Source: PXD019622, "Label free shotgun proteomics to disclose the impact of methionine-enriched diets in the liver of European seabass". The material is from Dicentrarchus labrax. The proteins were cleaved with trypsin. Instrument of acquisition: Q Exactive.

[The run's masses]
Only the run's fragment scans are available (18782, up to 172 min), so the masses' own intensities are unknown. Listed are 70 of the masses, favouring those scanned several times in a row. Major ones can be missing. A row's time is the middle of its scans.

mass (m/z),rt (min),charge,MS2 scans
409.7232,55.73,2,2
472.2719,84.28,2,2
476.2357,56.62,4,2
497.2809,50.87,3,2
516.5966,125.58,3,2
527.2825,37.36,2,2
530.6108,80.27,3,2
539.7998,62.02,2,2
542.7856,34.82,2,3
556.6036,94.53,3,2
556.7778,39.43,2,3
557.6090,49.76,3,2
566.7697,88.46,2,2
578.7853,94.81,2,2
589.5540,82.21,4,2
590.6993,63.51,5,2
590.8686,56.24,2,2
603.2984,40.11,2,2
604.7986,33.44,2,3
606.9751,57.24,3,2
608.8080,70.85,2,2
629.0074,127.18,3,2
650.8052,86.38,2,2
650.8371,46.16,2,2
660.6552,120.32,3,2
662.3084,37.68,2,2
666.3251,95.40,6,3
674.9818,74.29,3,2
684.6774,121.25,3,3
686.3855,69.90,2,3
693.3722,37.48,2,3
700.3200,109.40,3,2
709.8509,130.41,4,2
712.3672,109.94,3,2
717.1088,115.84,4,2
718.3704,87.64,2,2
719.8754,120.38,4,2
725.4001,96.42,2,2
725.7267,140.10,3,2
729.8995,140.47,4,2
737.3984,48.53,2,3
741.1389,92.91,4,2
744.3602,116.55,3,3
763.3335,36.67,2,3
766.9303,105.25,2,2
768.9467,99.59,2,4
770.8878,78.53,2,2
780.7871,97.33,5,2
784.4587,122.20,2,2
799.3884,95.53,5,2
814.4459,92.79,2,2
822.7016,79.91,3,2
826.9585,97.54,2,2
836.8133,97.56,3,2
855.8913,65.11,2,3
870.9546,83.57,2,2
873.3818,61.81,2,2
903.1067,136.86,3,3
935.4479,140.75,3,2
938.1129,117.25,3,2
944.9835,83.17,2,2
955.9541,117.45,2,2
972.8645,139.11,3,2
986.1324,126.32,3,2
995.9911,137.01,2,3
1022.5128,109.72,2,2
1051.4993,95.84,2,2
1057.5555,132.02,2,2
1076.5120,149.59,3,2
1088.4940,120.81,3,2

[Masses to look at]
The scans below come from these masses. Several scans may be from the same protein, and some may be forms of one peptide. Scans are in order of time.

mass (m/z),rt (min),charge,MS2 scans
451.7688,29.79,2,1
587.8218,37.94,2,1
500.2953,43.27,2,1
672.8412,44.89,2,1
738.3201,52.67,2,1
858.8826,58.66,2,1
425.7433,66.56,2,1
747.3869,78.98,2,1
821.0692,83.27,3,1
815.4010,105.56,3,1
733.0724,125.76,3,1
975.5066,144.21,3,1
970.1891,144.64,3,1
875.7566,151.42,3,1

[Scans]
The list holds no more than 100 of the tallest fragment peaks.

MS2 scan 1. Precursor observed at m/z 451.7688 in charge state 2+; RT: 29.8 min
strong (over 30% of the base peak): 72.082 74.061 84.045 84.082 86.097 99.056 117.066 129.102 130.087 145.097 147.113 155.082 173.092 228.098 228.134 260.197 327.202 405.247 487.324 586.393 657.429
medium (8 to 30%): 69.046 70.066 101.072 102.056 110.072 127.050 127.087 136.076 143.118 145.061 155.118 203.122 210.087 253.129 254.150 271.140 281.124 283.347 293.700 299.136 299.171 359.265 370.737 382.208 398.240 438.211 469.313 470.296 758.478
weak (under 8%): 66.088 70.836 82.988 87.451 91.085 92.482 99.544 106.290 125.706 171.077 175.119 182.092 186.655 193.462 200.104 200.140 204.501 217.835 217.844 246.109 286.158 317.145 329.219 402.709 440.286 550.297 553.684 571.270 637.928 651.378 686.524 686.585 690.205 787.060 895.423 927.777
Peak identities: y1 +K = 147.113 | y2 +L = 260.197 | y3 +V = 359.265 | y4 +Q = 487.324 | y5 +V = 586.393 | y5 2+ = 293.700 | y6 +A = 657.429 | y6 2+ = 329.219 | y7 +T = 758.478 | b2 +GS = 145.061 | b3 +T = 246.109 | b4 +A = 317.145 | y1-H2O = 129.102 | y1-NH3 = 130.087 | y4-H2O = 469.313 | y4-NH3 = 470.296 | y7-H2O 2+ = 370.737 | b2-H2O = 127.050 | b3-H2O = 228.098 | b4-H2O = 299.136 | a2 = 117.066 | int. TA-CO = 145.097 | int. TA-H2O = 155.082 | int. TA = 173.092 | int. VQ-CO = 200.140 | int. VQ = 228.134 | int. AVQ = 299.171 | int. VQV = 327.202 | int. AVQV = 398.240 | int. VQVL = 440.286 | imm. V = 72.082 | imm. T = 74.061 | imm. Q-NH3 = 84.045 | imm. K-NH3 = 84.082 | imm. L/I = 86.097 | imm. Q = 101.072
Possible sequences: {"GSTAVQVLK": "99%"}
From: Solute carrier family 25 member 3 (slc25a3a, A0A8C4EJT0)

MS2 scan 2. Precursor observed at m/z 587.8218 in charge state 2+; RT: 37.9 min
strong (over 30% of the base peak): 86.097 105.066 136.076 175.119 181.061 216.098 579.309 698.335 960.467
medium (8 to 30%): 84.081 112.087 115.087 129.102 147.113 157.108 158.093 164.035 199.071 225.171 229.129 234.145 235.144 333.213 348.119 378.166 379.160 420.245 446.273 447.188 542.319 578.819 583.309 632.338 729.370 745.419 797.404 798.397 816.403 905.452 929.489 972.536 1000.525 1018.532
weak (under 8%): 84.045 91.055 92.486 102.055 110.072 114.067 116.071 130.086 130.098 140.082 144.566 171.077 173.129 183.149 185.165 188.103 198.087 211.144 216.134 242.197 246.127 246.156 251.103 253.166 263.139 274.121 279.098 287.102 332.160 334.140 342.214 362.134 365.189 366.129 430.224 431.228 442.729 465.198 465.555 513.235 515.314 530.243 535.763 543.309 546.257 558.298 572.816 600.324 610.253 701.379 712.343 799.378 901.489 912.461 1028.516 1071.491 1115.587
Peak identities: y1 +R = 175.119 | y2 +A = 246.156 | y4 +SL = 446.273 | y6 +GE = 632.338 | y7 +L = 745.419 | y8 +C(cam) = 905.452 | y9 +I = 1018.532 | b3 +RIC(cam) = 430.224 | b4 +L = 543.309 | b5 +G = 600.324 | b6 +E = 729.370 | b6 2+ = 365.189 | b7 +S = 816.403 | b8 +L = 929.489 | b9 +A = 1000.525 | y1-H2O = 157.108 | y1-NH3 = 158.093 | y2-NH3 = 229.129 | y3-NH3 = 342.214 | b2-NH3 = 253.166 | b5-NH3 = 583.309 | b6-NH3 = 712.343 | b7-H2O = 798.397 | b7-NH3 = 799.378 | b8-NH3 = 912.461 | a2 = 242.197 | a4 = 515.314 | a6 = 701.379 | a8 = 901.489 | a9 = 972.536 | prec-H2O 2+ = 578.819 | prec-NH3 2+ = 579.309 | imm. E-H2O = 84.045 | imm. L/I = 86.097 | imm. E = 102.055 | imm. R-NH3 = 112.087
Possible sequences: {"RIC(cam)LGESLAR": "99%"}
From: Cytochrome P450 2K1 (A0A8C4HX89)
Likely also present: SQYVDYSVSK, charge 2, m/z 588.28; its peaks: y1 = 147.113 | b2 = 216.098 | y2 = 234.145 | y3 = 333.213 | b3 = 379.160 | y4 = 420.245 | y6 = 698.335 | y7 = 797.404 | y8 = 960.467

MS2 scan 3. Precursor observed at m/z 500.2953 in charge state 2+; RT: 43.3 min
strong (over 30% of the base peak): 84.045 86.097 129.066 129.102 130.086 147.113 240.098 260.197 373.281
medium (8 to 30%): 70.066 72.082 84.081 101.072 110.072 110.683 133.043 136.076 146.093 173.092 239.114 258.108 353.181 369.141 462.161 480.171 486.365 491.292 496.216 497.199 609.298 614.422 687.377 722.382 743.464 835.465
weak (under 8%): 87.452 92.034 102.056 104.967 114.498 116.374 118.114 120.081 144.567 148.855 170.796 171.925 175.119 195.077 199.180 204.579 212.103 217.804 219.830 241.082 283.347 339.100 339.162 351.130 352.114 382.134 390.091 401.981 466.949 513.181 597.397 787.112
Peak identities: y1 +K = 147.113 | y2 +L = 260.197 | y3 +L = 373.281 | y4 +L = 486.365 | y5 +Q = 614.422 | y6 +E = 743.464 | y1-H2O = 129.102 | y1-NH3 = 130.086 | y5-NH3 = 597.397 | b2-H2O = 239.114 | b2-NH3 = 240.098 | b3-NH3 = 369.141 | b4-H2O = 496.216 | b4-NH3 = 497.199 | b5-H2O = 609.298 | b6-H2O = 722.382 | b7-H2O = 835.465 | a1 = 101.072 | prec-H2O 2+ = 491.292 | int. QE = 258.108 | imm. E-H2O = 84.045 | imm. K-NH3 = 84.081 | imm. L/I = 86.097 | imm. E = 102.056
Possible sequences: {"QQEQLLLK": "99%"}
From: C3/C5 convertase (LOC127363596, A0A8C4EH92)

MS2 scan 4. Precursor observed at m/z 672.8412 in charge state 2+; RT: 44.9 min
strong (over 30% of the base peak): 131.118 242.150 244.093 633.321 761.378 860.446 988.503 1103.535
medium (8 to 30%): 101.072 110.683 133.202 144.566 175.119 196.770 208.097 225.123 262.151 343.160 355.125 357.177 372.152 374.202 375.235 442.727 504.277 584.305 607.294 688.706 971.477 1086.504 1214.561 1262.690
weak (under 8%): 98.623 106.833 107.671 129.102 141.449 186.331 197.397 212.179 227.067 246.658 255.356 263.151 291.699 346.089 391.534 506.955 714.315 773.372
Peak identities: y1 +R = 175.119 | y2 +S = 262.151 | y3 +L = 375.235 | y4 +E = 504.277 | y5 +E = 633.321 | y6 +Q = 761.378 | y7 +V = 860.446 | y8 +Q = 988.503 | y9 +D = 1103.535 | b2 +IQ = 242.150 | b3 +D = 357.177 | b5 +QV = 584.305 | y8-NH3 = 971.477 | y9-NH3 = 1086.504 | y10-NH3 = 1214.561 | y10-H2O 2+ = 607.294 | b2-NH3 = 225.123 | int. QD = 244.093 | int. DQV = 343.160 | int. QDQ = 372.152 | imm. Q = 101.072
Possible sequences: {"IQDQVQEELSR": "99%"}
From: Cytochrome P450 2K1 (A0A8C4HX89)

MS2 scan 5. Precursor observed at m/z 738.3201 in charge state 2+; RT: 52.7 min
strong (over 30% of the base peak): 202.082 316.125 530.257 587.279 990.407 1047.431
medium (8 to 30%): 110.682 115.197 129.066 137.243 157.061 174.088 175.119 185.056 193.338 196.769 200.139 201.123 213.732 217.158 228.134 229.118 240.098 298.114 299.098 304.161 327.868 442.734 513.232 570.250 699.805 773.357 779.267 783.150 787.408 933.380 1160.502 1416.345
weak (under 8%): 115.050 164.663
Peak identities: y1 +R = 175.119 | y2 +E = 304.161 | y4 +PE = 530.257 | y5 +G = 587.279 | y6 +W = 773.357 | y7 +C(cam) = 933.380 | y8 +G = 990.407 | y9 +G = 1047.431 | b2 +NS = 202.082 | b3 +N = 316.125 | y4-NH3 = 513.232 | y5-NH3 = 570.250 | b2-NH3 = 185.056 | b3-H2O = 298.114 | b3-NH3 = 299.098 | a2 = 174.088 | int. GG = 115.050 | int. NL-CO = 200.139 | int. NL = 228.134
Possible sequences: {"NSNLGGC(cam)WGPEER": "99%"}
From: Galectin (lgals3a, A0A8C4IQQ3)

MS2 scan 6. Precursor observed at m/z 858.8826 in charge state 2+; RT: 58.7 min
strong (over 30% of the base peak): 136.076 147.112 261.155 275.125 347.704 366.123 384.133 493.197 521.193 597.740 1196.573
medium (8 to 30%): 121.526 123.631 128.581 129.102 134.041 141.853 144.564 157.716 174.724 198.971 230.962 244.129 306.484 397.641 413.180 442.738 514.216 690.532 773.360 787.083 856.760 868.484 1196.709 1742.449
Peak identities: y1 +K = 147.112 | y2 +N = 261.155 | y9 = 1196.573 | b3 +MDH = 384.133 | b4 +H = 521.193 | b9 2+ = 597.740 | y1-H2O = 129.102 | y2-NH3 = 244.129 | b3-H2O = 366.123 | a4 = 493.197 | int. HH = 275.125 | int. PEW = 413.180 | int. PEWFNV = 773.360 | imm. Y = 136.076
Possible sequences: {"MDHHPEWFNVYNK": "90%"}
From: Pterin-4-alpha-carbinolamine dehydratase (pcbd1, A0A8C4E9V4)

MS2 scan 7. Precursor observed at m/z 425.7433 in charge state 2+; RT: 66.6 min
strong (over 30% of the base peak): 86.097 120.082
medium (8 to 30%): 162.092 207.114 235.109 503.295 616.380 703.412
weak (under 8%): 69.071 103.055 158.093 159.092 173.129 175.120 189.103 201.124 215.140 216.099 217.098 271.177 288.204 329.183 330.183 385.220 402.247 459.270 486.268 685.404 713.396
Peak identities: y1 +R = 175.120 | y2 +L = 288.204 | y3 +N = 402.247 | y4 +T = 503.295 | y5 +I = 616.380 | y6 +S = 703.412 | b2 +FS = 235.109 | y1-NH3 = 158.093 | y2-NH3 = 271.177 | y3-NH3 = 385.220 | y4-NH3 = 486.268 | y6-H2O = 685.404 | b2-H2O = 217.098 | b3-H2O = 330.183 | a2 = 207.114 | int. SI-CO = 173.129 | int. SI = 201.124 | int. IT = 215.140 | int. TN = 216.099 | int. ITN = 329.183 | imm. L/I = 86.097 | imm. F = 120.082
Possible sequences: {"FSITNLR": "99%"}
From: Cytochrome P450 2K1 (A0A8C4HX89)

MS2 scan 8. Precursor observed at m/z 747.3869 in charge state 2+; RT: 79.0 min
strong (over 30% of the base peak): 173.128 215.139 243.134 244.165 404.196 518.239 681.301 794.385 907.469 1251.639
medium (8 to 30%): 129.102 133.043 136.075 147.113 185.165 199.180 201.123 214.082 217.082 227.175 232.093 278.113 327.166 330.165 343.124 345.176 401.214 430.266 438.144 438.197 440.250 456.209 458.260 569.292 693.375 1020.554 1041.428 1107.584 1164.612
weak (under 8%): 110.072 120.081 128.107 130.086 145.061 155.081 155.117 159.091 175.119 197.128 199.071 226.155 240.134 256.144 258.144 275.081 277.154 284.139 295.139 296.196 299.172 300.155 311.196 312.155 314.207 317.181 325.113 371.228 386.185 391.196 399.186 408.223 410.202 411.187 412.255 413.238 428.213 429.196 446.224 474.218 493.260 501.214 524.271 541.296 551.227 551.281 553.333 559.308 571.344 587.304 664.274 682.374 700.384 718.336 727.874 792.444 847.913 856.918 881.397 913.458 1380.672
Peak identities: y1 +K = 147.113 | y2 +P = 244.165 | y3 +C(cam) = 404.196 | y4 +N = 518.239 | y5 +Y = 681.301 | y6 +I = 794.385 | y7 +L = 907.469 | y8 +L = 1020.554 | y9 +S = 1107.584 | y10 +G = 1164.612 | y11 +S = 1251.639 | y12 +E = 1380.672 | b2 +LE = 243.134 | b3 +S = 330.165 | b5 +GS = 474.218 | b6 +L = 587.304 | b7 +L = 700.384 | y1-H2O = 129.102 | y1-NH3 = 130.086 | y2-H2O = 226.155 | y3-H2O = 386.185 | y4-NH3 = 501.214 | y5-NH3 = 664.274 | b3-H2O = 312.155 | b5-H2O = 456.209 | b6-H2O = 569.292 | b7-H2O = 682.374 | a2 = 215.139 | a5 = 446.224 | a6 = 559.308 | int. SG = 145.061 | int. SL-CO = 173.128 | int. ES-H2O = 199.071 | int. LL-CO = 199.180 | int. SL = 201.123 | int. SGS-H2O = 214.082 | int. ES = 217.082 | int. LL = 227.175 | int. SGS = 232.093 | int. GSL-H2O = 240.134 | int. GSL = 258.144 | int. NC(cam) = 275.081 | int. IY = 277.154 | int. YN = 278.113 | int. SLL-H2O = 296.196 | int. SLL = 314.207 | int. SGSL = 345.176 | int. GSLL = 371.228 | int. IYN = 391.196 | int. YNC(cam) = 438.144 | int. IYNC(cam) = 551.227 | imm. C(cam) = 133.043 | imm. Y = 136.075
Possible sequences: {"LESGSLLIYNC(cam)PK": "99%"}
From: C3/C5 convertase (LOC127363596, A0A8C4EH92)
Likely also present: IGPWC(cam)YTTDPER, charge 2, m/z 747.84; its peaks: y1 = 175.119 | y3 = 401.214 | y6 = 718.336 | y7 = 881.397 | y8 = 1041.428

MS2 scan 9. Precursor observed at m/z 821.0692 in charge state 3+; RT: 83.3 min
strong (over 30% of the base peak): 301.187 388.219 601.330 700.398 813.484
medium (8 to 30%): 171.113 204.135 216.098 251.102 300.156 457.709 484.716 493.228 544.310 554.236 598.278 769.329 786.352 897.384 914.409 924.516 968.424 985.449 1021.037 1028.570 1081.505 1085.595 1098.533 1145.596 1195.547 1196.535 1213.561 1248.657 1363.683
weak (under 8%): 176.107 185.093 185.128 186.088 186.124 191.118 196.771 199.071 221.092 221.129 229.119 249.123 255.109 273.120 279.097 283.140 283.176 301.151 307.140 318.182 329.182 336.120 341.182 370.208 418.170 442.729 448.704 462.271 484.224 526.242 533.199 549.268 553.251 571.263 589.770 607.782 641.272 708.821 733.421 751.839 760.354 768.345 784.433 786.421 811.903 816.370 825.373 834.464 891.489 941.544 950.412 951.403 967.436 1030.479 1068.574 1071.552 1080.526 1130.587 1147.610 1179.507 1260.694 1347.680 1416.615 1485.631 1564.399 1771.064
Peak identities: y2 +GK = 204.135 | y3 +P = 301.187 | y4 +S = 388.219 | y6 +GV = 544.310 | y7 +G = 601.330 | y8 +V = 700.398 | y9 +L = 813.484 | y10 +Q = 941.544 | y11 +S = 1028.570 | y12 +G = 1085.595 | y13 +Y = 1248.657 | y14 +D = 1363.683 | b2 +QG = 186.088 | b5 +TFH = 571.263 | b7 +SQ = 786.352 | b8 +Q = 914.409 | b8 2+ = 457.709 | b9 +A = 985.449 | b9 2+ = 493.228 | b10 +L = 1098.533 | b11 +D = 1213.561 | y2-H2O = 186.124 | y3-H2O = 283.176 | y4-H2O = 370.208 | y10-NH3 = 924.516 | y10-H2O 2+ = 462.271 | y12-NH3 = 1068.574 | b5-H2O = 553.251 | b5-NH3 = 554.236 | b6-NH3 = 641.272 | b7-H2O = 768.345 | b7-NH3 = 769.329 | b8-NH3 = 897.384 | b8-H2O 2+ = 448.704 | b9-H2O = 967.436 | b9-NH3 = 968.424 | b9-H2O 2+ = 484.224 | b9-NH3 2+ = 484.716 | b10-H2O = 1080.526 | b10-NH3 = 1081.505 | b11-H2O = 1195.547 | b11-NH3 = 1196.535 | b11-H2O 2+ = 598.278 | b13-NH3 = 1416.615 | b14-H2O 2+ = 751.839 | int. SP = 185.093 | int. AL = 185.128 | int. SQ = 216.098 | int. YG = 221.092 | int. TF-CO = 221.129 | int. LD = 229.119 | int. TF = 249.123 | int. DY-CO = 251.102 | int. GSQ-H2O = 255.109 | int. GSQ = 273.120 | int. DY = 279.097 | int. ALD = 300.156 | int. GGVS = 301.151 | int. SQL = 329.182 | int. DYG = 336.120 | int. GVSP = 341.182
Possible sequences: {"QGTFHSQQALDYGSQLVGGVSPGK": "90%"}
From: Succinate--CoA ligase [ADP/GDP-forming] subunit alpha, mitochondrial (SUCLG1, A0A8C4J0E8)

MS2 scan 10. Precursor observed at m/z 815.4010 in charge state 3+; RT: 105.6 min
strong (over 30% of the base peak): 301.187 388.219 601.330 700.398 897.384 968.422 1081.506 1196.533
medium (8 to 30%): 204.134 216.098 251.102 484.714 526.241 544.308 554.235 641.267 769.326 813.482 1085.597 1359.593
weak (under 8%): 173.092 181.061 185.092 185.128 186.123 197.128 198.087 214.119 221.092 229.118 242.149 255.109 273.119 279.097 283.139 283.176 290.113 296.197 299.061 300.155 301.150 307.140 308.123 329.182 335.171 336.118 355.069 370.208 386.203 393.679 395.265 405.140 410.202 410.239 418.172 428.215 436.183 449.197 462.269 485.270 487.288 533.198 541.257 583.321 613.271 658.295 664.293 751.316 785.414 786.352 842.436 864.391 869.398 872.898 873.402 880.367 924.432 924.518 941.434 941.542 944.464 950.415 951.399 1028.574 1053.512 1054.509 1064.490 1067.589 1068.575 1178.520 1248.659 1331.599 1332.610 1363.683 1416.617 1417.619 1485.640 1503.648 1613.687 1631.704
Relative to scan 9, this peptide measures about 17.00 Da lighter. Shared peaks include scan 9's y7, y8, y9, y10, y11, y12, y13 and y14. Shifted by that mass, divided by the ion's charge: scan 9's b8 to 897.384, b8 2+ to 449.197, b9 2+ to 484.714, b10 to 1081.506, b11 to 1196.533.
Peak identities: y2 +GK = 204.134 | y3 +P = 301.187 | y4 +S = 388.219 | y5 +V = 487.288 | y6 +G = 544.308 | y7 +G = 601.330 | y8 +V = 700.398 | y9 +L = 813.482 | y10 +Q = 941.542 | y11 +S = 1028.574 | y12 +G = 1085.597 | y13 +Y = 1248.659 | y14 +D = 1363.683 | b5 = 554.235 | b6 +S = 641.267 | b7 +Q = 769.326 | b8 +Q = 897.384 | b8 2+ = 449.197 | b9 +A = 968.422 | b9 2+ = 484.714 | b10 +L = 1081.506 | b10 2+ = 541.257 | b11 +D = 1196.533 | b12 +Y = 1359.593 | b13 +G = 1416.617 | b14 +S = 1503.648 | b15 +Q = 1631.704 | b16 2+ +L = 872.898 | y2-H2O = 186.123 | y3-H2O = 283.176 | y4-H2O = 370.208 | y7-H2O = 583.321 | y10-NH3 = 924.518 | y10-H2O 2+ = 462.269 | y12-H2O = 1067.589 | y12-NH3 = 1068.575 | b7-H2O = 751.316 | b9-H2O = 950.415 | b9-NH3 = 951.399 | b11-H2O = 1178.520 | b14-H2O = 1485.640 | b15-H2O = 1613.687 | b16-NH3 2+ = 864.391 | a5 = 526.241 | a6 = 613.271 | a10 = 1053.512 | a12 = 1331.599 | int. SP = 185.092 | int. AL = 185.128 | int. SQ-H2O = 198.087 | int. VGG = 214.119 | int. SQ = 216.098 | int. YG = 221.092 | int. LD = 229.118 | int. QL = 242.149 | int. DY-CO = 251.102 | int. GSQ-H2O = 255.109 | int. GSQ = 273.119 | int. DY = 279.097 | int. YGS-H2O = 290.113 | int. ALD = 300.155 | int. GGVS = 301.150 | int. YGS = 308.123 | int. SQL = 329.182 | int. DYG = 336.118 | int. GSQL = 386.203 | int. QALD = 428.215 | int. YGSQ = 436.183 | b16 2+ isotope = 873.402 | a10 isotope = 1054.509 | a12 isotope = 1332.610 | b13 isotope = 1417.619
Possible sequences: {"(pyro)-QGTFHSQQALDYGSQLVGGVSPGK": "99%"}
From: Succinate--CoA ligase [ADP/GDP-forming] subunit alpha, mitochondrial (SUCLG1, A0A8C4J0E8)

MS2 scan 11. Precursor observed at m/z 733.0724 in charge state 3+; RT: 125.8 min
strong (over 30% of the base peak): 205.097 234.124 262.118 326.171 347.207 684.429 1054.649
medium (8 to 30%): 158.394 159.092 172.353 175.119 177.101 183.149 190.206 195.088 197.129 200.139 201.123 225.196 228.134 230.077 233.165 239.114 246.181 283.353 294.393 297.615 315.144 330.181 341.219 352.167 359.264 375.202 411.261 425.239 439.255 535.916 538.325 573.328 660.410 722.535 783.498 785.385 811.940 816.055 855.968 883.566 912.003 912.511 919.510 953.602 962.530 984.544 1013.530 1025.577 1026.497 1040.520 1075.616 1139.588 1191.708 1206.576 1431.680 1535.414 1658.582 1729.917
Peak identities: y2 +VK = 246.181 | y3 +L = 359.264 | y6 +PLD = 684.429 | y7 +V = 783.498 | y9 +AV = 953.602 | y10 +T = 1054.649 | y11 +H = 1191.708 | y17 2+ = 912.003 | y20 2+ +GGI = 1025.577 | b2 +FG = 205.097 | b3 +G = 262.118 | b4 +I = 375.202 | a2 = 177.101 | a3 = 234.124 | a4 = 347.207 | int. GGI = 228.134 | int. PLD = 326.171 | int. GGIL = 341.219 | int. VPLD = 425.239 | int. PLDL = 439.255 | int. PLDLV = 538.325 | y17 2+ isotope = 912.511
Possible sequences: {"FGGILSC(cam)GLTHTAVVPLDLVK": "99%"}
From: Solute carrier family 25 member 3 (slc25a3a, A0A8C4EJT0)

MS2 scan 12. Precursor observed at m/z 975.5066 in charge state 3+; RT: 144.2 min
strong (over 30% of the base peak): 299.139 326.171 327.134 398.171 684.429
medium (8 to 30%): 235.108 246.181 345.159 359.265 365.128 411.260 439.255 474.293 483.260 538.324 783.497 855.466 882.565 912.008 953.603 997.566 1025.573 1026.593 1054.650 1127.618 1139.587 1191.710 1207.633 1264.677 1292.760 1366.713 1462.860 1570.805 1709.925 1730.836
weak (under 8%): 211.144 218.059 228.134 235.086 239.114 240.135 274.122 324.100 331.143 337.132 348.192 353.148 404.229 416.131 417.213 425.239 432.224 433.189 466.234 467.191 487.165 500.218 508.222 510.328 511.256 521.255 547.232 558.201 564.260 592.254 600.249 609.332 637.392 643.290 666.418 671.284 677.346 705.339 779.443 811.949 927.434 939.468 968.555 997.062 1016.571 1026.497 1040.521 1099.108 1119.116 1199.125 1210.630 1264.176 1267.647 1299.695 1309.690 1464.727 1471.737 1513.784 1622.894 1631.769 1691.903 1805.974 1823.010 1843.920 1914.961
Relative to scan 11, the neutral mass is about 727.30 Da heavier. Recurring here: scan 11's y3, y6, y7, y9, y10, y11, y17 2+ and y20 2+.
Peak identities: y2 +VK = 246.181 | y3 +L = 359.265 | y4 +D = 474.293 | y6 +PL = 684.429 | y7 +V = 783.497 | y8 +V = 882.565 | y9 +A = 953.603 | y10 +T = 1054.650 | y11 +H = 1191.710 | y12 +T = 1292.760 | y14 +GL = 1462.860 | y15 +C(cam) = 1622.894 | y15 2+ = 811.949 | y16 +S = 1709.925 | y16 2+ = 855.466 | y17 +L = 1823.010 | y17 2+ = 912.008 | y18 2+ +I = 968.555 | y19 2+ +G = 997.062 | y20 2+ +G = 1025.573 | y21 2+ +F = 1099.108 | y22 2+ +G = 1127.618 | y23 2+ +C(cam) = 1207.633 | y24 2+ +L = 1264.176 | y25 2+ +A = 1299.695 | b2 +YY = 327.134 | b3 +A = 398.171 | b4 +L = 511.256 | b5 +C(cam) = 671.284 | y6-H2O = 666.418 | y16-H2O = 1691.903 | y17-NH3 = 1805.974 | y20-H2O 2+ = 1016.571 | y23-NH3 2+ = 1199.125 | a2 = 299.139 | a4 = 483.260 | a5 = 643.290 | int. PL = 211.144 | int. C(cam)G = 218.059 | int. GGI = 228.134 | int. YA = 235.108 | int. TH = 239.114 | int. LC(cam) = 274.122 | int. PLD = 326.171 | int. LC(cam)G = 331.143 | int. ALC(cam) = 345.159 | int. YAL = 348.192 | int. C(cam)GF = 365.128 | int. VPLD = 425.239 | int. PLDL = 439.255 | int. YALC(cam) = 508.222 | int. PLDLV = 538.324 | y19 2+ isotope = 997.566 | y24 2+ isotope = 1264.677
Possible sequences: {"YYALC(cam)GFGGILSC(cam)GLTHTAVVPLDLVK": "99%"}
From: Solute carrier family 25 member 3 (slc25a3a, A0A8C4EJT0)

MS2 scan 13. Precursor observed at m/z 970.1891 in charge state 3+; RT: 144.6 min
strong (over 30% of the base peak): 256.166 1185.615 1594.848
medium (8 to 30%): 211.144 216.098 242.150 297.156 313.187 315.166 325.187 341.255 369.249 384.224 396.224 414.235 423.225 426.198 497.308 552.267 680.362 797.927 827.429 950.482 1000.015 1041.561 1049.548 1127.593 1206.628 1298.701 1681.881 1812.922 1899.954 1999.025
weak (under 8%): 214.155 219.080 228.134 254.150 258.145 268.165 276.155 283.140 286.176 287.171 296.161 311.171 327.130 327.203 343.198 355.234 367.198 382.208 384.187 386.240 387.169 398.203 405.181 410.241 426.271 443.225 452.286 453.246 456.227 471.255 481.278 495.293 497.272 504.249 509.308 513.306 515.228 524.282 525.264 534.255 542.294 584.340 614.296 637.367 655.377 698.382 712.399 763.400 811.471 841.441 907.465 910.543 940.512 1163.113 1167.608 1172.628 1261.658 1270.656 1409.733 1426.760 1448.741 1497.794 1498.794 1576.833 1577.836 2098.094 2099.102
Peak identities: y2 +EK = 276.155 | y3 +F = 423.225 | y4 +E = 552.267 | y5 +K = 680.362 | y6 +F = 827.429 | y7 +I = 940.512 | y8 +T = 1041.561 | y10 +GS = 1185.615 | y11 +L = 1298.701 | y12 +Q = 1426.760 | y13 +A = 1497.794 | y14 +P = 1594.848 | y14 2+ = 797.927 | y15 +S = 1681.881 | y15 2+ = 841.441 | y16 +M = 1812.922 | y17 +S = 1899.954 | y17 2+ = 950.482 | y18 +V = 1999.025 | y18 2+ = 1000.015 | y19 +V = 2098.094 | y19 2+ = 1049.548 | y21 2+ +GV = 1127.593 | y22 2+ +A = 1163.113 | y23 2+ +S = 1206.628 | y24 2+ +Q = 1270.656 | b3 +IAA = 256.166 | b4 +L = 369.249 | b5 +Q = 497.308 | b6 +S = 584.340 | b7 +A = 655.377 | b8 +G = 712.399 | b9 +V = 811.471 | b10 +V = 910.543 | y2-H2O = 258.145 | y4-H2O = 534.255 | y10-H2O = 1167.608 | y12-NH3 = 1409.733 | y14-H2O = 1576.833 | y14-NH3 = 1577.836 | y24-H2O 2+ = 1261.658 | b7-H2O = 637.367 | a4 = 341.255 | int. LQ-CO = 214.155 | int. QS = 216.098 | int. SM = 219.080 | int. AGV = 228.134 | int. LQ = 242.150 | int. VVS-H2O = 268.165 | int. VVS = 286.176 | int. PAQ = 297.156 | int. ALQ = 313.187 | int. SAGV = 315.166 | int. AGVV = 327.203 | int. GVVV = 355.234 | int. SPAQ = 384.187 | int. AALQ = 384.224 | int. MSPA = 387.169 | int. VSMS = 405.181 | int. PAQL = 410.241 | y13 isotope = 1498.794 | y19 isotope = 2099.102
Possible sequences: {"IAALQSAGVVVSMSPAQLGSTIFKEFEK": "99%"}
From: Succinate--CoA ligase [ADP/GDP-forming] subunit alpha, mitochondrial (SUCLG1, A0A8C4J0E8)

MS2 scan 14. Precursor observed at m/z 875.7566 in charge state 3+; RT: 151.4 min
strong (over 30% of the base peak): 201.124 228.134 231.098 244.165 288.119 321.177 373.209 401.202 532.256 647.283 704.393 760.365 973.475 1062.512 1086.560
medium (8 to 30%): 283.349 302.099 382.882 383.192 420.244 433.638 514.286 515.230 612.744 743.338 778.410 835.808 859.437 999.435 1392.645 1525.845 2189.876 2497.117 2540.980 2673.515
Peak identities: y2 +PK = 244.165 | y4 +QC(cam) = 532.256 | y5 +D = 647.283 | y6 +L = 760.365 | y7 +V = 859.437 | y8 +N = 973.475 | y9 +L = 1086.560 | b2 +TE = 231.098 | b3 +G = 288.119 | b4 +L = 401.202 | b5 +I = 514.286 | b10 = 1062.512 | b13 +MQA = 1392.645 | y4-NH3 = 515.230 | y6-NH3 = 743.338 | b4-H2O = 383.192 | a4 = 373.209 | int. LN = 228.134
Possible sequences: {"TEGLITGENFMQAFLNVLDQC(cam)PK": "90%"}
From: Eukaryotic translation initiation factor 4 gamma 2 (eif4g2b, A0A8C4NTB9)

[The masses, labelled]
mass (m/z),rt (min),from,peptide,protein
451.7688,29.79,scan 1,GSTAVQVLK,slc25a3a
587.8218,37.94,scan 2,RIC(cam)LGESLAR,Cytochrome P450 2K1 (A0A8C4HX89)
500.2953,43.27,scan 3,QQEQLLLK,C3/C5 convertase (A0A8C4EH92)
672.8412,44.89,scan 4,IQDQVQEELSR,Cytochrome P450 2K1 (A0A8C4HX89)
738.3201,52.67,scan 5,NSNLGGC(cam)WGPEER,lgals3a
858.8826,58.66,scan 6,MDHHPEWFNVYNK,pcbd1
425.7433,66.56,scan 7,FSITNLR,Cytochrome P450 2K1 (A0A8C4HX89)
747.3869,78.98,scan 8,LESGSLLIYNC(cam)PK,C3/C5 convertase (A0A8C4EH92)
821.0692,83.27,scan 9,QGTFHSQQALDYGSQLVGGVSPGK,SUCLG1
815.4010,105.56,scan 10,(pyro)-QGTFHSQQALDYGSQLVGGVSPGK,SUCLG1
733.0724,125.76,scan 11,FGGILSC(cam)GLTHTAVVPLDLVK,slc25a3a
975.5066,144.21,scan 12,YYALC(cam)GFGGILSC(cam)GLTHTAVVPLDLVK,slc25a3a
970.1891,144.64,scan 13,IAALQSAGVVVSMSPAQLGSTIFKEFEK,SUCLG1
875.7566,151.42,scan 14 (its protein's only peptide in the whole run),TEGLITGENFMQAFLNVLDQC(cam)PK,eif4g2b (rests on one peptide)

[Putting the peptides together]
- Scans 1, 11 and 12: 3 peptides of Solute carrier family 25 member 3 (slc25a3a, A0A8C4EJT0). These scans cover residues 59-85 and 291-299 of its 357 residues.
- Scans 2, 4 and 7: 3 peptides of Cytochrome P450 2K1 (A0A8C4HX89). These scans cover residues 139-145, 333-343 and 446-455 of its 504 residues.
- Scans 3 and 8: 2 peptides of C3/C5 convertase (LOC127363596, A0A8C4EH92). These scans cover residues 63-75 and 622-629 of its 775 residues.
- Scans 9, 10 and 13: 2 peptides of Succinate--CoA ligase [ADP/GDP-forming] subunit alpha, mitochondrial (SUCLG1, A0A8C4J0E8). These scans cover residues 45-68 and 293-320 of its 324 residues.